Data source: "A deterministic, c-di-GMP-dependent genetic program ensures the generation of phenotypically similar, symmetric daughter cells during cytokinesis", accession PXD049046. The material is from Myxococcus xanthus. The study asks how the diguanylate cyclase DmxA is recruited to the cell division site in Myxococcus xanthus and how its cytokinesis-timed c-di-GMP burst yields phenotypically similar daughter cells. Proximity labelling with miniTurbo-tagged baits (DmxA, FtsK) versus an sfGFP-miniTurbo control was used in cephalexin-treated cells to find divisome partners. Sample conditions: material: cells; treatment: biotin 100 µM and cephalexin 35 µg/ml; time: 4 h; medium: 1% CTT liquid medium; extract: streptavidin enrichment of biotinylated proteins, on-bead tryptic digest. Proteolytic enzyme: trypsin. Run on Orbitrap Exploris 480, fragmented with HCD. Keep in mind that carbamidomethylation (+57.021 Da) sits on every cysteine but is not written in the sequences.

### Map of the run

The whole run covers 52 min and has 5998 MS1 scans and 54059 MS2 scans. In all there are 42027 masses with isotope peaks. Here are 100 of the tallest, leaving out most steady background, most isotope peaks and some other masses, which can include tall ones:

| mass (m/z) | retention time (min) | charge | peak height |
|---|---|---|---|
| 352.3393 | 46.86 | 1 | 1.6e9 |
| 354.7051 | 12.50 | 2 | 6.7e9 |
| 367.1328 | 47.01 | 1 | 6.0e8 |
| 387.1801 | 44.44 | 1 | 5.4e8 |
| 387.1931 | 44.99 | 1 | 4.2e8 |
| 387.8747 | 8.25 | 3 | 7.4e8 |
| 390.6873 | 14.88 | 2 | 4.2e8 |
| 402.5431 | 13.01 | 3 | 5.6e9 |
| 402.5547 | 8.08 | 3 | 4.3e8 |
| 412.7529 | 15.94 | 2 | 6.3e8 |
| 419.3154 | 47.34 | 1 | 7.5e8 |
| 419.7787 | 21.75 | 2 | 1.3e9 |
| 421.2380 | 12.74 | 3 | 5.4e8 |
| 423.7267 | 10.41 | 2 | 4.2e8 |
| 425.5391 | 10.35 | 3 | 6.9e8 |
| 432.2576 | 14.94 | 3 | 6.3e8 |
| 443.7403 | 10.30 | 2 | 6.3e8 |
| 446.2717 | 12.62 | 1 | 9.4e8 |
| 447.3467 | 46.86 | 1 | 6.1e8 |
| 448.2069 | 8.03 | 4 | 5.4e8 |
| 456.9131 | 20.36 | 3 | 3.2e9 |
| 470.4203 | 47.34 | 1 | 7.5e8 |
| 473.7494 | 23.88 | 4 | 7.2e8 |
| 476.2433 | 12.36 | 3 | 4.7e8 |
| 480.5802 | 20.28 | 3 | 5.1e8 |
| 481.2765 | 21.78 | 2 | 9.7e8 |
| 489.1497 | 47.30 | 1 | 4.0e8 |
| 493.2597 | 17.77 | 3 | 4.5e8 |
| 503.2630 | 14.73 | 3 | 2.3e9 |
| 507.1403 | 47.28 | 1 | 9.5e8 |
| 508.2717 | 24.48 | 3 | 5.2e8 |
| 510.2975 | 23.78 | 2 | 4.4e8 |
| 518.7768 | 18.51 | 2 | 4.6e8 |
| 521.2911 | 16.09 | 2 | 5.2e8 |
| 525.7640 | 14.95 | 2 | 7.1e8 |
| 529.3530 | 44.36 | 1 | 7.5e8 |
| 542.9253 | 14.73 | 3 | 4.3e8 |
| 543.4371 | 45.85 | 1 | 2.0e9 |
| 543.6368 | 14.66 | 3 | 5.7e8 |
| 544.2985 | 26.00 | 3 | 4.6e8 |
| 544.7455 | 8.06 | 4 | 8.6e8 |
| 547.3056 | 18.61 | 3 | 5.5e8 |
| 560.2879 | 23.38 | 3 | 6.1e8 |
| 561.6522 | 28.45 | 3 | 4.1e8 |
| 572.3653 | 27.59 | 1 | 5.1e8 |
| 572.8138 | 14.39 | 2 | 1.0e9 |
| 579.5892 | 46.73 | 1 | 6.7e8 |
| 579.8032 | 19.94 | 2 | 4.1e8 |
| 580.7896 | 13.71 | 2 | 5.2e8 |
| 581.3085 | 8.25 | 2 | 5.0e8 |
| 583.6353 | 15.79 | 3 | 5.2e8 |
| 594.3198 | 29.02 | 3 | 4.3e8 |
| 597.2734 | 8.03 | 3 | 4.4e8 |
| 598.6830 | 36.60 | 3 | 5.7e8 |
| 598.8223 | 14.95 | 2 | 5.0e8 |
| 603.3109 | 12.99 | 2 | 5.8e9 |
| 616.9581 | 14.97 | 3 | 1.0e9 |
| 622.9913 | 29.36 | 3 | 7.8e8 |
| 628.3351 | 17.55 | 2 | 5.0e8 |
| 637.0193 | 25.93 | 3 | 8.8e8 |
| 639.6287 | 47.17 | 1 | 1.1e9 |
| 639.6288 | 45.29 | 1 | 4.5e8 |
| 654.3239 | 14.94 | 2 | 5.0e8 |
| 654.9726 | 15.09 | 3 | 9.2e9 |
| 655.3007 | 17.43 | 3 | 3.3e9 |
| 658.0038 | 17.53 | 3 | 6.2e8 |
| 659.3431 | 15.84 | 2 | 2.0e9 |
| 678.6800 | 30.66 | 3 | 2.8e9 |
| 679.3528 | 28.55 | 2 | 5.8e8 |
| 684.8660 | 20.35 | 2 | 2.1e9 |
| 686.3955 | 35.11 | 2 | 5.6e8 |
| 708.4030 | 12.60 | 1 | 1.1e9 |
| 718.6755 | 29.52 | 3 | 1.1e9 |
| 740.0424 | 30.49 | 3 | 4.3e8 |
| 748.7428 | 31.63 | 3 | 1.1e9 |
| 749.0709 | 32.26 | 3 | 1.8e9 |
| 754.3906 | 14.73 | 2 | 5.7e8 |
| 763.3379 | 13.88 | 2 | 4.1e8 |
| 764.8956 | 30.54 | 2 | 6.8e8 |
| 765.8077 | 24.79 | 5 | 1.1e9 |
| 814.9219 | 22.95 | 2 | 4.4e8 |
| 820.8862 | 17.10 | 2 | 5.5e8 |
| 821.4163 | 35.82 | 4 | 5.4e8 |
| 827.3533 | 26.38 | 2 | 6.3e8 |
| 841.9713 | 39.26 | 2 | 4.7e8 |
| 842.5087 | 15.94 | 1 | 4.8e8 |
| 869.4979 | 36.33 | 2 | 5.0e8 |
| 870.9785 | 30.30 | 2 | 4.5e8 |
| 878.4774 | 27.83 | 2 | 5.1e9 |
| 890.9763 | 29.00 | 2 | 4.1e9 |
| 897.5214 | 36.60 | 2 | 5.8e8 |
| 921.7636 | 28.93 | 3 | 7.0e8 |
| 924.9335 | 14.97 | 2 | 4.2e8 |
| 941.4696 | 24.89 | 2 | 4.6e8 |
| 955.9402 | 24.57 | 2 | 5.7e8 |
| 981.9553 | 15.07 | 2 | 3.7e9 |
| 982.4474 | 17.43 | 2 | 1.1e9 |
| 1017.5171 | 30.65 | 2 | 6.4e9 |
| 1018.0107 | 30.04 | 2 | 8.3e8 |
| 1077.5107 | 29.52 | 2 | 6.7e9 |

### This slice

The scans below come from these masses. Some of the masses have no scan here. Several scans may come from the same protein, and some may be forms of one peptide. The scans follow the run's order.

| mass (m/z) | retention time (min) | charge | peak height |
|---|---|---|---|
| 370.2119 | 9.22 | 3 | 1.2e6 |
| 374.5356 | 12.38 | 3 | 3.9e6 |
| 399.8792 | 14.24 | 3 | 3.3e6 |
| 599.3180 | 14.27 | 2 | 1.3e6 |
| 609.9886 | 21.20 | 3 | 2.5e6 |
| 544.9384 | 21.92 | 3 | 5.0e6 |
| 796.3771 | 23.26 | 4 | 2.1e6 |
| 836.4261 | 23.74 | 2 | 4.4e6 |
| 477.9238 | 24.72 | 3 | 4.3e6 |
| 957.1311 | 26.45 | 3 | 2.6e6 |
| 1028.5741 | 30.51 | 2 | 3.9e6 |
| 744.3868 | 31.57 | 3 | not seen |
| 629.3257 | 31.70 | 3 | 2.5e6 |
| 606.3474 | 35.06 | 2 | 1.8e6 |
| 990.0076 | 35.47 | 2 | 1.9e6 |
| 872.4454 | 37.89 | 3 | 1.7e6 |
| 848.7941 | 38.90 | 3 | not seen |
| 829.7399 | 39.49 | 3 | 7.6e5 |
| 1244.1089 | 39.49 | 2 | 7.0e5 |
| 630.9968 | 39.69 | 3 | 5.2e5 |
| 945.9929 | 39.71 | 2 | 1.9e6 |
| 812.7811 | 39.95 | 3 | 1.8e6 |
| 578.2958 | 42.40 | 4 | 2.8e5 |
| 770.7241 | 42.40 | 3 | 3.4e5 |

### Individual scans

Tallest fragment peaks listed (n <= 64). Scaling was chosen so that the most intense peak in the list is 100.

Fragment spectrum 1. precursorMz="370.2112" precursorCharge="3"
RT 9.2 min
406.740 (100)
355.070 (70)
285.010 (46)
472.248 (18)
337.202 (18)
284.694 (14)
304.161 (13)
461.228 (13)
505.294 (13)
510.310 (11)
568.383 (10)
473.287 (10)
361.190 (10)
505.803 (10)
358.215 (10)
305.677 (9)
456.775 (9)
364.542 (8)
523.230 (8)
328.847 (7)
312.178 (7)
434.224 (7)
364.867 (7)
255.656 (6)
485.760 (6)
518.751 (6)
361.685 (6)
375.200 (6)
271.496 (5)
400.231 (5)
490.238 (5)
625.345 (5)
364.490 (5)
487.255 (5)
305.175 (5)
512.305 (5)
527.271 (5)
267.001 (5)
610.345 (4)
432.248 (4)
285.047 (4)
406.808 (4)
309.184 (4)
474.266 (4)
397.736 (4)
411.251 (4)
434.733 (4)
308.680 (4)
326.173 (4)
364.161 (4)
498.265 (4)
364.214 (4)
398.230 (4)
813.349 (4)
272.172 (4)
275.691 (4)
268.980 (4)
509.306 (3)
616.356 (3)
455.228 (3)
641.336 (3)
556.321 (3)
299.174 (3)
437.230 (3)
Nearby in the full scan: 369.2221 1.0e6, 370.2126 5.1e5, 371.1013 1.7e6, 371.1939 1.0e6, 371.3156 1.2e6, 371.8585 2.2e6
Fragment assignments: none made
Likeliest peptide: unidentified

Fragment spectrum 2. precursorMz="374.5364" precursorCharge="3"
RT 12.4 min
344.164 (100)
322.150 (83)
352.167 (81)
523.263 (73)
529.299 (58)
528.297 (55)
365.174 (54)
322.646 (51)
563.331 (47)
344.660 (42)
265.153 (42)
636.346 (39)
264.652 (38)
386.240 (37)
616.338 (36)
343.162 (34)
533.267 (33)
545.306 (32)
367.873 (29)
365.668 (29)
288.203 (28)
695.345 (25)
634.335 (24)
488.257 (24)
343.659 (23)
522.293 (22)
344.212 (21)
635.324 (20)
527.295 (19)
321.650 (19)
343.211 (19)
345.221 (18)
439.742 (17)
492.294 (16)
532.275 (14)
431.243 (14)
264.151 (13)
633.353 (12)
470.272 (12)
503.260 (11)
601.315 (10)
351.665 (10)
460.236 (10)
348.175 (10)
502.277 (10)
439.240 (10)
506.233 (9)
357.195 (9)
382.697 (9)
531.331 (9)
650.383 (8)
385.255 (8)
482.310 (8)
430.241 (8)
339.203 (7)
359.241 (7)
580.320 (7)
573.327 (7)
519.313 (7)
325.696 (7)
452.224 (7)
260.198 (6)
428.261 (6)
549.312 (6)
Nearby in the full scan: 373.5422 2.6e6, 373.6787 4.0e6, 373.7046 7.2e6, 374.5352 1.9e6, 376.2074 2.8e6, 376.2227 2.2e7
Fragment assignments: 386.240: y4, 580.320: y6 +GH, 695.345: y7 +D, 348.175: y7(2+), 460.236: y9-18(2+)
Likeliest peptide: ALEIDGHPAAK (confidence 0.90)
Protein: FIST domain protein (Q4VPT4)

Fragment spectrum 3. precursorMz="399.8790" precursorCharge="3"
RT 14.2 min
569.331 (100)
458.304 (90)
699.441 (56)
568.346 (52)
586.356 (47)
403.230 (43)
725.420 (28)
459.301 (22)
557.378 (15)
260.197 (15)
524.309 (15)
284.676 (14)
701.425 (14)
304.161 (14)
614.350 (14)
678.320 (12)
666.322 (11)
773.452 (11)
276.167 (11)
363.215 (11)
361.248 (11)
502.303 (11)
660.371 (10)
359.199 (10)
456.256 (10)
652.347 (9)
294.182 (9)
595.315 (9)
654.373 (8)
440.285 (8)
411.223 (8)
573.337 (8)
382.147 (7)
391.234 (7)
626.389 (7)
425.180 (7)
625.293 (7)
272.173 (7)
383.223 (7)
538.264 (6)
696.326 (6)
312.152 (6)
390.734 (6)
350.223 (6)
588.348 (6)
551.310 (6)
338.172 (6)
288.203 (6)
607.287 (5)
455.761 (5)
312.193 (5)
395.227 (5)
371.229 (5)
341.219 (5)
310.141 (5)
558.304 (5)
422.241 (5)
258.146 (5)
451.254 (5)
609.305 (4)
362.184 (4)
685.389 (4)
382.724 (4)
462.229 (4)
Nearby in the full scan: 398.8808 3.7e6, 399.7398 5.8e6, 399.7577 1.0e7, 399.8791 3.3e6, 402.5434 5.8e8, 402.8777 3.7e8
Fragment assignments: 304.161: y2 +ER, 403.230: y3 +V, 502.303: y4 +V, 573.337: y5 +A, 660.371: y6 +S, 773.452: y7 +L, 455.761: y8(2+) +H, 425.180: b4, 538.264: b5 +L, 625.293: b6 +S, 696.326: b7 +A, 607.287: b6-18, 678.320: b7-18
Likeliest peptide: DTAHLSAVVER (confidence 0.99)
Protein: FeS assembly protein SufD (sufD, Q1DD58)

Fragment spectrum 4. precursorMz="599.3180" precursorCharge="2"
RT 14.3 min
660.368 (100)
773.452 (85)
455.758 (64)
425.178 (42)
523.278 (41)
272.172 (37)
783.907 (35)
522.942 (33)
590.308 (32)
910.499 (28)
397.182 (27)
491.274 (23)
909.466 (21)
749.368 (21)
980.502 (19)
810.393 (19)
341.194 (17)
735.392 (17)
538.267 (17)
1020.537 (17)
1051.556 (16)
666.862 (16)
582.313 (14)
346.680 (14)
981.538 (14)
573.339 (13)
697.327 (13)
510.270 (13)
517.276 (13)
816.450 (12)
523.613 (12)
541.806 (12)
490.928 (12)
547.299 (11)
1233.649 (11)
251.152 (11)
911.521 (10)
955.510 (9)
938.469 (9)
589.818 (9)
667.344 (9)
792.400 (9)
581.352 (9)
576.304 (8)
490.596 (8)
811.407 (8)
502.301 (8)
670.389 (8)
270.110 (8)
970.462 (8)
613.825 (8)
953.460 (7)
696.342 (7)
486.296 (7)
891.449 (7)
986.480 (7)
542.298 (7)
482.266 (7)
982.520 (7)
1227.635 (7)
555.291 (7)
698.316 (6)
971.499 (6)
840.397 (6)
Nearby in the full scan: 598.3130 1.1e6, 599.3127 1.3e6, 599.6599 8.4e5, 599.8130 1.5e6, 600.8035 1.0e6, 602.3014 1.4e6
The same neutral mass as scan 3, in a different charge state and at about the same time. The peaks in common include that scan's b4, b5, b7, y4, y5, y6, y7 and y8(2+).
Fragment assignments: 502.301: y4, 573.339: y5 +A, 660.368: y6 +S, 773.452: y7 +L, 910.499: y8 +H, 455.758: y8(2+), 981.538: y9 +A, 491.274: y9(2+), 541.806: y10(2+) +T, 425.178: b4, 538.267: b5 +L, 696.342: b7 +SA, 482.266: y9-18(2+), 270.110: b3-18, 397.182: a4, 510.270: a5, 590.308: precursor-18(2+), 251.152: int. HL
Likeliest peptide: DTAHLSAVVER (confidence 0.90)
Protein: FeS assembly protein SufD (sufD, Q1DD58)

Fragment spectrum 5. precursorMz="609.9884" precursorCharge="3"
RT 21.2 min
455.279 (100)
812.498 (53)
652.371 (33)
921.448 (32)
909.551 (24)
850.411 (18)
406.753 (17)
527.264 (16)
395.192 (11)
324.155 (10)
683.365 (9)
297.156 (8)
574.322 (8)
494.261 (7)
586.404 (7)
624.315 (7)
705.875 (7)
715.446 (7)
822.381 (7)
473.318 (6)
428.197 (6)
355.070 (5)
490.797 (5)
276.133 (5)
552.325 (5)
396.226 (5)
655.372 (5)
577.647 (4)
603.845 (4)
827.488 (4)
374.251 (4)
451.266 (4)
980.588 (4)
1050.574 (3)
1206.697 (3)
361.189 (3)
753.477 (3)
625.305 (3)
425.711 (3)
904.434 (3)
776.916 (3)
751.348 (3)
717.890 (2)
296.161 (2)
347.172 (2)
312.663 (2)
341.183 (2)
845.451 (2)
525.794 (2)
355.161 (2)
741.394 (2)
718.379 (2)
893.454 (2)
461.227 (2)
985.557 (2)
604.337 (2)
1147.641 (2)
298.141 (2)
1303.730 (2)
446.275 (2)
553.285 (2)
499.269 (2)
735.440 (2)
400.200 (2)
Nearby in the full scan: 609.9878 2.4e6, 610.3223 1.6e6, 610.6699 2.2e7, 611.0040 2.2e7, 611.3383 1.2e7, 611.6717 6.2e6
Fragment assignments: 827.488: y6, 985.557: y8 +SA, 705.875: y12(2+), 741.394: y13(2+) +A, 776.916: y14(2+) +A, 276.133: b2 +FQ, 347.172: b3 +A, 400.200: b4-18
Likeliest peptide: FQAAPEQASAPQWLKR (confidence 0.90)
Protein: FeS assembly protein SufD (sufD, Q1DD58)
Likely co-fragmented peptide: VPAQMPPEAPPELVAKR (3+, m/z 610.67): 374.251: y3, 396.226: b4, 473.318: y4, 527.264: b5, 586.404: y5, 624.315: b6, 715.446: y6, 812.498: y7, 850.411: b8, 909.551: y8, 921.448: b9, 980.588: y9, 1303.730: y12

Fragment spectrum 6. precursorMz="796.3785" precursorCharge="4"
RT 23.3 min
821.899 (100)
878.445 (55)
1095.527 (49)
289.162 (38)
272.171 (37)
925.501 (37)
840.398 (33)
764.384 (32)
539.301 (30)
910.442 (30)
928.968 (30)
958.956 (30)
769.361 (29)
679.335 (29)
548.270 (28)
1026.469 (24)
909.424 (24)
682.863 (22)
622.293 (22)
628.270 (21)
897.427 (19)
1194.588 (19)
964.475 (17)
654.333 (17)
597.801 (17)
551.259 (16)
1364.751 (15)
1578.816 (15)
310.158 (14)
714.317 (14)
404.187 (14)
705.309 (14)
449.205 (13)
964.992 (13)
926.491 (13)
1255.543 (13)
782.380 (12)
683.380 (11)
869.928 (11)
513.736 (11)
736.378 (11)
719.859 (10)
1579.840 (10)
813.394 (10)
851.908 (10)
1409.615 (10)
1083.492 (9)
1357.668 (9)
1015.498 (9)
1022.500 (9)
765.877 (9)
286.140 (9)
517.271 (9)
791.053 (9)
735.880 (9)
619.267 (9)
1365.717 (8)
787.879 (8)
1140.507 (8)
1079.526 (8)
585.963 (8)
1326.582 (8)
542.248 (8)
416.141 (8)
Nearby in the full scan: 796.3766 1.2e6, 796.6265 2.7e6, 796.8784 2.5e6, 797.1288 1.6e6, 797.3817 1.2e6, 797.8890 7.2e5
Fragment assignments: 289.162: y2 +NR, 404.187: y3 +D, 517.271: y4 +L, 654.333: y5 +H, 782.380: y6 +Q, 910.442: y8 +GA, 1095.527: y10 +GQ, 548.270: y10(2+), 1194.588: y11 +V, 597.801: y11(2+), 1357.668: y12 +Y, 679.335: y12(2+), 735.880: y13(2+) +L, 764.384: y14(2+) +G, 821.899: y15(2+) +N[Deamidated], 878.445: y16(2+) +L, 585.963: y16(3+), 928.968: y17(2+) +T, 964.475: y18(2+) +A, 551.259: b5, 622.293: b6 +A, 769.361: b7 +F, 840.398: b8 +A, 897.427: b9 +G, 449.205: b9(2+), 1026.469: b10 +E, 513.736: b10(2+), 1083.492: b11 +G, 542.248: b11(2+), 1140.507: b12 +G, 1255.543: b13 +D, 628.270: b13(2+), 1326.582: b14 +A, 714.317: b15(2+) +T, 813.394: y15-17(2+), 869.928: y16-17(2+), 619.267: b13-18(2+), 1409.615: b15-18, 705.309: b15-18(2+), 286.140: int. LN[Deamidated]G, 736.378: y13(2+) 13C
Likeliest peptide: NEVHAAFAGEGGDATLN[Deamidated]GLYVGQGAQHLDNR (confidence 0.90)
Protein: FeS assembly protein SufD (sufD, Q1DD58)

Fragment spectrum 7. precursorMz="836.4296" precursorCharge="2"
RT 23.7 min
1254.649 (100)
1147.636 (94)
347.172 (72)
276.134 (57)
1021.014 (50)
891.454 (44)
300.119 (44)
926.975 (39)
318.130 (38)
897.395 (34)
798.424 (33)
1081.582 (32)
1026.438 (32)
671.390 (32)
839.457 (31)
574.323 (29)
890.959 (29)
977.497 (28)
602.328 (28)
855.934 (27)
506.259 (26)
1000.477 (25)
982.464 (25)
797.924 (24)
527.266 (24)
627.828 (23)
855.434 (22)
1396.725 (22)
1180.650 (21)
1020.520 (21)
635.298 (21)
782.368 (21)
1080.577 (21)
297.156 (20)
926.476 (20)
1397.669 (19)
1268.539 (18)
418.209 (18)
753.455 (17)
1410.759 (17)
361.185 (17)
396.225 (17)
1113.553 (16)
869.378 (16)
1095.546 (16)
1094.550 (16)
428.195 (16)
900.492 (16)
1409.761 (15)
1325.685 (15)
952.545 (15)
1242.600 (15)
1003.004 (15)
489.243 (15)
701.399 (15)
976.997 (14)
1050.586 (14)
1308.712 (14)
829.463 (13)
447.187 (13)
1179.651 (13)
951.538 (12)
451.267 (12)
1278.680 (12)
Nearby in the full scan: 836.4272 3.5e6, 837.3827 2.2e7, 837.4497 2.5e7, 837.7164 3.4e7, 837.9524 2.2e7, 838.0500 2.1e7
Relative to scan 5, the neutral mass is about 156.10 Da lighter. Shared peaks include scan 5's b2 and b3. Moved by the same mass, divided by the ion's charge: that scan's y6 to 671.390 (y5 here), y8 to 829.463 (y7 here), y12(2+) to 627.828 (y11(2+) here).
Fragment assignments: 671.390: y5, 829.463: y7 +SA, 900.492: y8 +A, 1254.649: y11 +PEQ, 627.828: y11(2+), 1325.685: y12 +A, 1396.725: y13 +A, 276.134: b2 +FQ, 347.172: b3 +A, 418.209: b4 +A, 297.156: int. APQ
Likeliest peptide: FQAAPEQASAPQWLK (confidence 0.99)
Protein: FeS assembly protein SufD (sufD, Q1DD58)
Likely co-fragmented peptide: EIETYHNLLEGGQEDFESSGAGK (3+, m/z 837.38): 506.259: y6, 635.298: y7, 782.368: y8, 897.395: y9, 1000.477: b8, 1026.438: y10, 1113.553: b9, 1242.600: b10, 1268.539: y13

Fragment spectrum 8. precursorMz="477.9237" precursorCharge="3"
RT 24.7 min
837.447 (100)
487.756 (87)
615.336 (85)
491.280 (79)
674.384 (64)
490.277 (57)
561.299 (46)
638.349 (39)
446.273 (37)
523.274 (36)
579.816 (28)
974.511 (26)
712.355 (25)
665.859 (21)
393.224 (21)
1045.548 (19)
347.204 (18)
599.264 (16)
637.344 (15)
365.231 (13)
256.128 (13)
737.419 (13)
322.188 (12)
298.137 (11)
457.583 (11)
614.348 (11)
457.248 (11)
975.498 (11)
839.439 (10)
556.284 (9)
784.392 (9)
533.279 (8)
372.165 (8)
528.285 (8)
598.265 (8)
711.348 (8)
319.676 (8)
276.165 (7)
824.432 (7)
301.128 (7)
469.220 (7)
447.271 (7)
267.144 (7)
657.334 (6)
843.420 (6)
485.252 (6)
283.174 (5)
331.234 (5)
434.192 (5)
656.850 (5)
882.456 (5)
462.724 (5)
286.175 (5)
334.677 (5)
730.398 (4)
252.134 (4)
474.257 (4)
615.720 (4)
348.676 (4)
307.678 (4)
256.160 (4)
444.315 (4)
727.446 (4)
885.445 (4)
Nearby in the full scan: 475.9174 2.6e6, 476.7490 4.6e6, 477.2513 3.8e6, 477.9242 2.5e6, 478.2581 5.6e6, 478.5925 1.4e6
Fragment assignments: 276.165: y2 +TR, 347.204: y3 +A, 446.273: y4 +V, 561.299: y5 +D, 674.384: y6 +L, 837.447: y7 +Y, 974.511: y8 +H, 487.756: y8(2+), 1045.548: y9 +A, 523.274: y9(2+), 579.816: y10(2+) +L, 615.336: y11(2+) +A, 665.859: y12(2+) +T, 656.850: y12-18(2+), 256.128: b3-18, 286.175: int. TAL, 301.128: int. HY, 322.188: int. LAH, 372.165: int. AHY, 393.224: int. ALAH, 485.252: int. LAHY
Likeliest peptide: TTALAHYLDVATR (confidence 0.99)
Protein: FeS assembly protein SufD (sufD, Q1DD58)
Likely co-fragmented peptide: AGLLEYMR (2+, m/z 476.75): 469.220: y3, 598.265: y4, 711.348: y5, 824.432: y6

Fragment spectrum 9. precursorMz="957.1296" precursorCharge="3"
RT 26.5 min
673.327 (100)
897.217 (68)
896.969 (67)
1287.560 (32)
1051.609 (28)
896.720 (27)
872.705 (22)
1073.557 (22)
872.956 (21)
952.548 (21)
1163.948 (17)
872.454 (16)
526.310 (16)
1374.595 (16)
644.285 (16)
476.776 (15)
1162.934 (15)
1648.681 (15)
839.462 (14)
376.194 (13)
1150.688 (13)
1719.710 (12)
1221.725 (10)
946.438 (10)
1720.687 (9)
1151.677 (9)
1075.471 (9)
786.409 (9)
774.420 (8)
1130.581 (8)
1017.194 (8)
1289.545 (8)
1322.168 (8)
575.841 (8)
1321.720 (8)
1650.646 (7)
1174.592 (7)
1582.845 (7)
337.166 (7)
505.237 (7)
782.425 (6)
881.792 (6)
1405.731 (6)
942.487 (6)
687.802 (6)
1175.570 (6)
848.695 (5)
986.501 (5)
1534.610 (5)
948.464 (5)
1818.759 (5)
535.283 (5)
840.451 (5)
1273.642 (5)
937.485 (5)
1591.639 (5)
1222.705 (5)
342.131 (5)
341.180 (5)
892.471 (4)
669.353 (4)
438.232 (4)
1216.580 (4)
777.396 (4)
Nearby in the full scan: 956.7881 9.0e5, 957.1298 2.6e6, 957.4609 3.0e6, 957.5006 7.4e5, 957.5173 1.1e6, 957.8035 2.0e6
Fragment assignments: 376.194: y3 +SNR, 505.237: y4 +E, 673.327: y6 +PA, 337.166: y6(2+), 786.409: y7 +I, 946.438: y8 +C, 1075.471: y9 +E, 1287.560: y11 +PD, 644.285: y11(2+), 1374.595: y12 +S, 687.802: y12(2+), 1534.610: y13 +C, 1591.639: y14 +G, 1648.681: y15 +G, 1719.710: y16 +A, 1818.759: y17 +V, 669.353: b7, 839.462: b9 +IG, 952.548: b10 +L, 476.776: b10(2+), 1051.609: b11 +V, 526.310: b11(2+), 1150.688: b12 +V, 575.841: b12(2+), 1221.725: b13 +A, 1582.845: b17, 840.451: b18(2+) +P, 342.131: int. PDE
Likeliest peptide: AGLKPSDIGLVVAGGCSPDECIPAESNR (confidence 0.99)
Protein: 3-oxoacyl-ACP synthase (BHS09_04360, A0AAE6FVP2)

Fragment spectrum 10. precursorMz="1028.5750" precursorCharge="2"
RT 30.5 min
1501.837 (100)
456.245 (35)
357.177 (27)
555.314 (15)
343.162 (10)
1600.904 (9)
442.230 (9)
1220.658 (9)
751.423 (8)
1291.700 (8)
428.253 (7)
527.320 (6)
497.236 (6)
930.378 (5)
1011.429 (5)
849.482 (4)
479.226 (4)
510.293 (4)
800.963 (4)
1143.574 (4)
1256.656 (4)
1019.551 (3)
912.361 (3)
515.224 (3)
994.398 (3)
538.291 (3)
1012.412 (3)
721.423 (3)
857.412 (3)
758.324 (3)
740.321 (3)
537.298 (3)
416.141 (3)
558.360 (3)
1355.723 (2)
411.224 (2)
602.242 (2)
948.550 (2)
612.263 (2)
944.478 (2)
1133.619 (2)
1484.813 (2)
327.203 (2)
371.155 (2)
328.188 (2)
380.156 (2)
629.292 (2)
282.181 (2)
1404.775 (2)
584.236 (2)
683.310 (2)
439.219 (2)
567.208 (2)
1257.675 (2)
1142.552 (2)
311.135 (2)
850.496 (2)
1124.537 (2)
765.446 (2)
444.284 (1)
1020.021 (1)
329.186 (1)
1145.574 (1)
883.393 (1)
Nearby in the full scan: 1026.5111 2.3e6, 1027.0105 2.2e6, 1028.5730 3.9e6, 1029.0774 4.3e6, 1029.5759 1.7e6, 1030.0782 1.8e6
Fragment assignments: 558.360: y5, 721.423: y6 +Y, 849.482: y7 +Q, 948.550: y8 +V, 510.293: y9(2+) +A, 1220.658: y11 +SN, 1291.700: y12 +A, 1404.775: y13 +I, 1501.837: y14 +P, 751.423: y14(2+), 1600.904: y15 +V, 800.963: y15(2+), 850.496: y16(2+) +V, 357.177: b3 +LDQ, 456.245: b4 +V, 555.314: b5 +V, 765.446: b7 +PI, 1484.813: y14-17, 439.219: b4-17, 537.298: b5-18, 538.291: b5-17, 428.253: a4, 527.320: a5, 282.181: int. PIA, 327.203: int. QVV, 343.162: int. DQV, 442.230: int. DQVV
Likeliest peptide: LDQVVPIASNAVQYAQIVK (confidence 0.99)
Protein: Replicative DNA helicase (dnaB, A0A7Y4IJ84)

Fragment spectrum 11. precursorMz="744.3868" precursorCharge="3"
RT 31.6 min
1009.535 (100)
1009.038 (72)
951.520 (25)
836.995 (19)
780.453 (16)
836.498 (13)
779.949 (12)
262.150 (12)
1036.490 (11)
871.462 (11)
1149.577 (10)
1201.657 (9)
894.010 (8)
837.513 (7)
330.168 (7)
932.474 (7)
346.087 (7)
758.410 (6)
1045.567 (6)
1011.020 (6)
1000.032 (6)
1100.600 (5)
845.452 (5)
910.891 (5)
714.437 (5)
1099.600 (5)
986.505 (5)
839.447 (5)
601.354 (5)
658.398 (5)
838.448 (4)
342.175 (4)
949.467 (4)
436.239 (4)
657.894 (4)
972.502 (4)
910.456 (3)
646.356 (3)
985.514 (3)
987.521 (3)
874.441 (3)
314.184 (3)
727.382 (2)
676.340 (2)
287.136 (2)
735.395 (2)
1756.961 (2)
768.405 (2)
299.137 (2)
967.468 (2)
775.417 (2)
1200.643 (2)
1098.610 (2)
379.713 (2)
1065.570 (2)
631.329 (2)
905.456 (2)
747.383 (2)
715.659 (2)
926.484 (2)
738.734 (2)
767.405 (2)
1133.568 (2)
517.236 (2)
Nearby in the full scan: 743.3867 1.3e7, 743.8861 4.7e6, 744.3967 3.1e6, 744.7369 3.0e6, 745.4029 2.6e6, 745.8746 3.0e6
Fragment assignments: none made
Likeliest peptide: unknown

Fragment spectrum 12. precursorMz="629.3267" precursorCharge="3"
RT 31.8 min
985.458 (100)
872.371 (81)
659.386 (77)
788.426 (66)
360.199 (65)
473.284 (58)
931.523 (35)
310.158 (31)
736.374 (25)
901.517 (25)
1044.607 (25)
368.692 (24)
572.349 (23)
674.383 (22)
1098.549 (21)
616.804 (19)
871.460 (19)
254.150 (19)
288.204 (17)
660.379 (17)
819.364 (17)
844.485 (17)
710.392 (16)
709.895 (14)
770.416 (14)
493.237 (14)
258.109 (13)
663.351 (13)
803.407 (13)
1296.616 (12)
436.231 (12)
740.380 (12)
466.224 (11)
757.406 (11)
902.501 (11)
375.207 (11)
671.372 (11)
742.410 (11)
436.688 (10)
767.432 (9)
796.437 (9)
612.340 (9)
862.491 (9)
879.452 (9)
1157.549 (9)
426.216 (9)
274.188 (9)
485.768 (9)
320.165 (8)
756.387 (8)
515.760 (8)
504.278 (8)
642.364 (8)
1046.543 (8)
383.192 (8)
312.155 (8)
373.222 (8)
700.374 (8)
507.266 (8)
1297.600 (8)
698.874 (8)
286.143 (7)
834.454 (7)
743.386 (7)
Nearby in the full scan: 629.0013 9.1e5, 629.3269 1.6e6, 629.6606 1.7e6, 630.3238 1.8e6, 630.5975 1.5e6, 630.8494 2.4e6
Fragment assignments: 360.199: y3 +GQR, 473.284: y4 +L, 572.349: y5 +V, 659.386: y6 +S, 788.426: y7 +E, 901.517: y8 +L, 286.143: b3 +DAV, 872.371: b8, 436.688: b8(2+), 985.458: b9 +L, 493.237: b9(2+), 1098.549: b10 +L, 642.364: y6-17, 770.416: y7-18, 1296.616: b12-18, 1297.600: b12-17
Likeliest peptide: DAVREDGELLESVLGQR (confidence 0.99)
Protein: FeS assembly protein SufD (sufD, Q1DD58)
Likely co-fragmented peptide: TLLSGLGITDLR (2+, m/z 629.87): 288.204: y2, 504.278: y4, 674.383: y6, 844.485: y8, 931.523: y9, 1044.607: y10

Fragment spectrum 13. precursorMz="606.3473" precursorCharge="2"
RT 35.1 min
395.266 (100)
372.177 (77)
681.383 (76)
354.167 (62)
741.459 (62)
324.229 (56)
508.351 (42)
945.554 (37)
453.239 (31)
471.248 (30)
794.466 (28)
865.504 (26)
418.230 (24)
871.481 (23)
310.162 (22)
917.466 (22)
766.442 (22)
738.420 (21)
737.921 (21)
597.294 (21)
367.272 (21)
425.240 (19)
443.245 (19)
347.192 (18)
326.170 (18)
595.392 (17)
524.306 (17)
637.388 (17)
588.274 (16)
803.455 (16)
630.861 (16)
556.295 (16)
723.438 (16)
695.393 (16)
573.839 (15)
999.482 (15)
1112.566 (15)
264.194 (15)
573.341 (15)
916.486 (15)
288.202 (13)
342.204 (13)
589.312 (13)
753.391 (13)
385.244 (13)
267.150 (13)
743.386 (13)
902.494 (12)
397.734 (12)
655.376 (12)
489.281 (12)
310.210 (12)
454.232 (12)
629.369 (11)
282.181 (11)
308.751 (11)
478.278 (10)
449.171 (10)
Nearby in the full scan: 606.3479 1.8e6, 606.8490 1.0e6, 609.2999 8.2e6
Fragment assignments: 347.192: y3 +LSQ, 418.230: y4 +A, 741.459: y7 +PII, 372.177: b3 +ELE, 471.248: b4 +V, 681.383: b6 +PI, 794.466: b7 +I, 865.504: b8 +A, 723.438: y7-18, 354.167: b3-18, 453.239: b4-18, 310.210: int. VPI, 324.229: int. PII, 326.170: int. EVP, 342.204: int. LEV, 385.244: int. IALS, 395.266: int. PIIA, 508.351: int. PIIAL
Likeliest peptide: ELEVPIIALSQ (confidence 0.99)
Protein: Replicative DNA helicase (dnaB, A0A7Y4IJ84)

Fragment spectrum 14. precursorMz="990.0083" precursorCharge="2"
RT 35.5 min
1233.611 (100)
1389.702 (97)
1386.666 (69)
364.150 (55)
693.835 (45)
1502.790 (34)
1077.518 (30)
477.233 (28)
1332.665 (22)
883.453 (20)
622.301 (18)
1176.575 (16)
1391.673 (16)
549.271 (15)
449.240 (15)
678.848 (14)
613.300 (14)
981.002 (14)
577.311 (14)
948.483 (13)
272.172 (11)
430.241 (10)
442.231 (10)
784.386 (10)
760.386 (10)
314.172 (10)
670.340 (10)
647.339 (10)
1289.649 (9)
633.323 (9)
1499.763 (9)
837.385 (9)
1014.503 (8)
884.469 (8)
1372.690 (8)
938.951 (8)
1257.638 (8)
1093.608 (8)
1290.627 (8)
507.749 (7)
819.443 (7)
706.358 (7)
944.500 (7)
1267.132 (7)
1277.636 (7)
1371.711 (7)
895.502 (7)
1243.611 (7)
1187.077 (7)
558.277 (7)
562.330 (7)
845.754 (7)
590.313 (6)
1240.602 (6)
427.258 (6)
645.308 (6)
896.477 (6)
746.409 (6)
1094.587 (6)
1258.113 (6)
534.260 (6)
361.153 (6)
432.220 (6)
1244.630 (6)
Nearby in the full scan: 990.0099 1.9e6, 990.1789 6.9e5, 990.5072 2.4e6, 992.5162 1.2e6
Fragment assignments: 272.172: y2 +PR, 430.241: y4 +GT, 577.311: y5 +F, 706.358: y6 +E, 819.443: y7 +L, 948.483: y8 +E, 1077.518: y9 +E, 1176.575: y10 +V, 1233.611: y11 +G, 1332.665: y12 +V, 1389.702: y13 +G, 1502.790: y14 +L, 364.150: b3 +YAE, 477.233: b4 +I, 590.313: b5 +L, 647.339: b6 +G, 746.409: b7 +V, 1371.711: y13-18, 1372.690: y13-17, 449.240: a4, 981.002: precursor-18(2+), 314.172: int. AEI, 427.258: int. AEIL
Likeliest peptide: YAEILGVGVEELEFGTPR (confidence 0.99)
Protein: FIST domain protein (Q4VPT4)

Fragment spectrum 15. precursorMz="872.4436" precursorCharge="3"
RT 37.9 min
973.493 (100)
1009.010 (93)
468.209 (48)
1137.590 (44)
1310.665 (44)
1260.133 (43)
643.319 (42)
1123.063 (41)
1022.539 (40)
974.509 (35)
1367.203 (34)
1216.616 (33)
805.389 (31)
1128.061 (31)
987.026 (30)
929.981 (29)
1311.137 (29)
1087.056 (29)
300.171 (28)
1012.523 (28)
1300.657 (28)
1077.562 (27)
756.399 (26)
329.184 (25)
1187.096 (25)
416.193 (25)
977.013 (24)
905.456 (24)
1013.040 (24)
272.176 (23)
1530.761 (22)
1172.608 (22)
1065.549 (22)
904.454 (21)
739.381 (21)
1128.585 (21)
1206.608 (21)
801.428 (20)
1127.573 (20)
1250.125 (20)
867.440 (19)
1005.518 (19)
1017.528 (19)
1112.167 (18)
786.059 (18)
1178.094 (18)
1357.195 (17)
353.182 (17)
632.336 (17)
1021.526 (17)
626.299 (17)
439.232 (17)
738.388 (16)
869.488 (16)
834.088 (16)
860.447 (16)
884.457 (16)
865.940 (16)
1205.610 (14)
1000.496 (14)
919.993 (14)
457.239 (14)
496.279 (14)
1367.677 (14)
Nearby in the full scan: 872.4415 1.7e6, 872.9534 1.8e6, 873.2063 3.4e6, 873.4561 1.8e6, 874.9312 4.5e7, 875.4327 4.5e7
Fragment assignments: 632.336: y5, 860.447: y7 +LD, 801.428: y14(2+), 865.940: y15(2+) +E, 929.981: y16(2+) +Q, 973.493: y17(2+) +S, 1009.010: y18(2+) +A, 1065.549: y19(2+) +L, 1123.063: y20(2+) +D, 1187.096: y21(2+) +Q, 1000.496: y18-17(2+), 1178.094: y21-18(2+), 353.182: b3-18, 468.209: b4-18
Likeliest peptide: EIQDLASQETGELEVLLDEAERK (confidence 0.90)
Protein: Replicative DNA helicase (dnaB, A0A7Y4IJ84)

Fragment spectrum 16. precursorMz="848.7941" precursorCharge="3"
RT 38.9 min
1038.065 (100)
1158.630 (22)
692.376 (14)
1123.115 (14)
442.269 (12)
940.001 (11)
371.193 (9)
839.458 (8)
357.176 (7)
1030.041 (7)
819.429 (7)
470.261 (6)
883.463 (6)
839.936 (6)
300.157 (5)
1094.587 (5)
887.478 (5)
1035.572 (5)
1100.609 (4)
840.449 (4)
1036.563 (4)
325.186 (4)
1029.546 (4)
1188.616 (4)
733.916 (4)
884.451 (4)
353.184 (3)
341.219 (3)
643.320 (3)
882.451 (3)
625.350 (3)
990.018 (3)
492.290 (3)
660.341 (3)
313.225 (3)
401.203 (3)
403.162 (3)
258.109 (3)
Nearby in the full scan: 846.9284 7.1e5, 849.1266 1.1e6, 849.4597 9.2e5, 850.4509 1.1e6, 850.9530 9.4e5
Fragment assignments: 887.478: y7, 819.429: y14(2+), 883.463: y15(2+) +Q, 940.001: y16(2+) +L, 1038.065: y18(2+) +PV, 1123.115: y20(2+) +GL, 1158.630: y21(2+) +A, 300.157: b3 +VEA, 357.176: b4 +G, 470.261: b5 +L, 1029.546: y18-17(2+), 442.269: a5, 258.109: int. EAG, 341.219: int. VLQ, 371.193: int. EAGL, 1030.041: y18-17(2+) 13C
Likeliest peptide: VEAGLPVLQGDRPLPDILEDLER (confidence 0.90)
Protein: SasR (Q9EZZ3)

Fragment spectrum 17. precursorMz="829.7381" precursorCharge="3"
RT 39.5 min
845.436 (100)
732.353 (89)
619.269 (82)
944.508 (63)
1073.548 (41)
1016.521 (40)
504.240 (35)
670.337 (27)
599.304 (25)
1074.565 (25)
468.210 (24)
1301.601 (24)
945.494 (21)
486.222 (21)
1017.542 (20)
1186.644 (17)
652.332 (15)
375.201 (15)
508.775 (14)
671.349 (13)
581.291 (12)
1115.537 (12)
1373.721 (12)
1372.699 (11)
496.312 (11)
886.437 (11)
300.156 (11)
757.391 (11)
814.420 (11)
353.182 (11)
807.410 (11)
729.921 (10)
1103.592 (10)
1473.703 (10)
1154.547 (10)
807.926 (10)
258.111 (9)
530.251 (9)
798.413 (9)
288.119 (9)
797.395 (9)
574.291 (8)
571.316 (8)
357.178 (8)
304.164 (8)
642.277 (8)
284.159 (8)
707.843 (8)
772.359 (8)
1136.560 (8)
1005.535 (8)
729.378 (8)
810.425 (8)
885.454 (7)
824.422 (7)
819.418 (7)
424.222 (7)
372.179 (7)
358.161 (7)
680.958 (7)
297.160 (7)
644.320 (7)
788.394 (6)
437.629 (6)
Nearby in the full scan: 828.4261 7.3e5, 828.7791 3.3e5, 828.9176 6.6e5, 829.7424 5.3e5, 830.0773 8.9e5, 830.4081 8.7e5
Fragment assignments: 304.164: y2 +ER, 375.201: y3 +A, 504.240: y4 +E, 619.269: y5 +D, 732.353: y6 +L, 845.436: y7 +L, 944.508: y8 +V, 1073.548: y9 +E, 1186.644: y10 +L, 1372.699: y12 +GE, 486.222: b4, 599.304: b5 +L, 670.337: b6 +A, 1115.537: b10, 1301.601: b12 +GE, 358.161: y6-17(2+), 353.182: b3-18, 468.210: b4-18, 581.291: b5-18, 652.332: b6-18, 1154.547: b11-18, 258.111: int. QE, 288.119: int. ETG, 300.156: int. DLA, 357.178: int. IQD, 372.179: int. ELE
Likeliest peptide: EIQDLASQETGELEVLLDEAER (confidence 0.99)
Protein: Replicative DNA helicase (dnaB, A0A7Y4IJ84)

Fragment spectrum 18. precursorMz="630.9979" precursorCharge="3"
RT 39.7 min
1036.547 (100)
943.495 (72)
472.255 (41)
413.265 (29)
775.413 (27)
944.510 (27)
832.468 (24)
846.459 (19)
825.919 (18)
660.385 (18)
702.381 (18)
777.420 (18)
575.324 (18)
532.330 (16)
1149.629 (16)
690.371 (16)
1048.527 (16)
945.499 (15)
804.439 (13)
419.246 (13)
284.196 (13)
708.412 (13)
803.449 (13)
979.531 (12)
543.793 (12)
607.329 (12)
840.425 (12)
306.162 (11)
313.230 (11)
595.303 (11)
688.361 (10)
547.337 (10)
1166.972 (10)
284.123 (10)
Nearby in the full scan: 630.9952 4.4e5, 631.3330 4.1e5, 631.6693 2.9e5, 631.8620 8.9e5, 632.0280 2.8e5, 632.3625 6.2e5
Fragment assignments: 306.162: y2 +MR, 419.246: y3 +L, 532.330: y4 +L, 660.385: y5 +Q, 775.413: y6 +D, 846.459: y7 +A, 943.495: y8 +P, 472.255: y8(2+), 575.324: b6
Likeliest peptide: AVGIFSLEMPADQLLMR (confidence 0.99)
Protein: Replicative DNA helicase (dnaB, A0A7Y4IJ84)

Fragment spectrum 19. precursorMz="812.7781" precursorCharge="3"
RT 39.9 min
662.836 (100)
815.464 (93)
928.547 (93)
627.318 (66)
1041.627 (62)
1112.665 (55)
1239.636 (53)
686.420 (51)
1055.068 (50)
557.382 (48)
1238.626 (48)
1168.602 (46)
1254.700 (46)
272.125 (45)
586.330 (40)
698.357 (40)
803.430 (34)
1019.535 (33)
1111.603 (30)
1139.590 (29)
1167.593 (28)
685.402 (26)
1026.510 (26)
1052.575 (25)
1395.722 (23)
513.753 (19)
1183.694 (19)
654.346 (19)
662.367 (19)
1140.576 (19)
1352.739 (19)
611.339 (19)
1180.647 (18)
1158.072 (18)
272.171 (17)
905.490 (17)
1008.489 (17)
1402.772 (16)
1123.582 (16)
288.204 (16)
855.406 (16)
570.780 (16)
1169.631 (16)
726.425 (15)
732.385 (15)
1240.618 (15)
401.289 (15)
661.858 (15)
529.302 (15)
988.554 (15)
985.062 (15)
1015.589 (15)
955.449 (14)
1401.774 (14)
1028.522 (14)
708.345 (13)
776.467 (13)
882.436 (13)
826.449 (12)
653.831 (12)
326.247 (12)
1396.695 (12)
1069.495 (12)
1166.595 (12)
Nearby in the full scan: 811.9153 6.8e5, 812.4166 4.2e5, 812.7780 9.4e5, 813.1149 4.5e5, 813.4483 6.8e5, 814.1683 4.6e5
Fragment assignments: 288.204: y2 +LR, 401.289: y3 +L, 557.382: y5 +GV, 686.420: y6 +E, 815.464: y7 +E, 928.547: y8 +L, 1041.627: y9 +L, 1112.665: y10 +A, 1183.694: y11 +A, 955.449: b9, 1026.510: b10 +A, 513.753: b10(2+), 1139.590: b11 +L, 627.318: b12(2+) +N, 662.836: b13(2+) +A, 1395.722: b14 +A, 698.357: b14(2+), 1008.489: b10-18, 653.831: b13-18(2+), 326.247: int. VLL
Likeliest peptide: ALANEHAFTALNAALLEEGVLLR (confidence 0.99)
Protein: FeS assembly protein SufD (sufD, Q1DD58)

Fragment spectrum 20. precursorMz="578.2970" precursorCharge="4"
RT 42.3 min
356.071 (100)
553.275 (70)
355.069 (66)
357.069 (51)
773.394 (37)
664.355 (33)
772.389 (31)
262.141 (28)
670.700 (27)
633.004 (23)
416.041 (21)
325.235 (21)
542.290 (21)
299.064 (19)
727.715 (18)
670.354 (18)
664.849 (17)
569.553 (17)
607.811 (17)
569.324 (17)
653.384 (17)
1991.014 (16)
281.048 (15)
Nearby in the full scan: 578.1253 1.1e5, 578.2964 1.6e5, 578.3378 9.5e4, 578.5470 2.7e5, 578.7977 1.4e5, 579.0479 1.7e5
Fragment assignments: 262.141: y2 +DK, 542.290: y9(2+), 607.811: y10(2+) +M, 664.355: y11(2+) +L, 772.389: y13(2+) +SE, 727.715: y19(3+), 553.275: b5-18
Likeliest peptide: EGDLRPVSELMEHTLDLLDK (confidence 0.90)
Protein: Replicative DNA helicase (dnaB, A0A7Y4IJ84)

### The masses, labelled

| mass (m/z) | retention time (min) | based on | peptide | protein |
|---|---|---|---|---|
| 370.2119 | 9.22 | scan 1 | not assigned | - |
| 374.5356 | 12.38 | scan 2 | ALEIDGHPAAK | FIST domain protein (Q4VPT4) |
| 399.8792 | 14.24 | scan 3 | DTAHLSAVVER | sufD |
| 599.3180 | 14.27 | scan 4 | DTAHLSAVVER | sufD |
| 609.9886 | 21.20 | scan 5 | FQAAPEQASAPQWLKR | sufD |
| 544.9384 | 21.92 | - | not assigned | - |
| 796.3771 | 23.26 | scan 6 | NEVHAAFAGEGGDATLN[Deamidated]GLYVGQGAQHLDNR | sufD |
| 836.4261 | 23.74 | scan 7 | FQAAPEQASAPQWLK | sufD |
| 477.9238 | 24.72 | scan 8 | TTALAHYLDVATR | sufD |
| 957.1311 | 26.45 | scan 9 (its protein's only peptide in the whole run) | AGLKPSDIGLVVAGGCSPDECIPAESNR | 3-oxoacyl-ACP synthase (A0AAE6FVP2) (rests on one peptide) |
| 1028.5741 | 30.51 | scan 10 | LDQVVPIASNAVQYAQIVK | dnaB |
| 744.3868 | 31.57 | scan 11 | not assigned | - |
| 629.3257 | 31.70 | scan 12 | DAVREDGELLESVLGQR | sufD |
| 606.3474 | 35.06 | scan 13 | ELEVPIIALSQ | dnaB |
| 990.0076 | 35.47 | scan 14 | YAEILGVGVEELEFGTPR | FIST domain protein (Q4VPT4) |
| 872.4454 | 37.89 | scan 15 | EIQDLASQETGELEVLLDEAERK | dnaB |
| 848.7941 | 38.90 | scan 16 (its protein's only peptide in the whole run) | VEAGLPVLQGDRPLPDILEDLER | SasR (Q9EZZ3) (rests on one peptide) |
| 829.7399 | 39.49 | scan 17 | EIQDLASQETGELEVLLDEAER | dnaB |
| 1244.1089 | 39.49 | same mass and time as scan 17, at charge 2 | EIQDLASQETGELEVLLDEAER | dnaB |
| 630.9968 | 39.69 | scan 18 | AVGIFSLEMPADQLLMR | dnaB |
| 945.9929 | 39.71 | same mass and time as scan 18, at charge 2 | AVGIFSLEMPADQLLMR | dnaB |
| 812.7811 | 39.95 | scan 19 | ALANEHAFTALNAALLEEGVLLR | sufD |
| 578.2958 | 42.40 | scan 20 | EGDLRPVSELMEHTLDLLDK | dnaB |
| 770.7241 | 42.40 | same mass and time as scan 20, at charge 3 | EGDLRPVSELMEHTLDLLDK | dnaB |

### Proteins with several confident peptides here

- Scans 2 and 14: 2 peptides of FIST domain protein (Q4VPT4). These scans cover residues 228-238 and 240-257 of its 386 residues.
- Scans 3, 4, 5, 6, 7, 8, 12 and 19: 7 peptides of FeS assembly protein SufD (sufD, Q1DD58). These scans cover residues 2-30, 74-84, 120-159 and 273-303 of its 446 residues.
- Scans 10, 13, 15, 17, 18 and 20: 6 peptides of Replicative DNA helicase (dnaB, A0A7Y4IJ84). These scans cover residues 95-113, 127-149, 159-178, 237-253 and 355-365 of its 456 residues.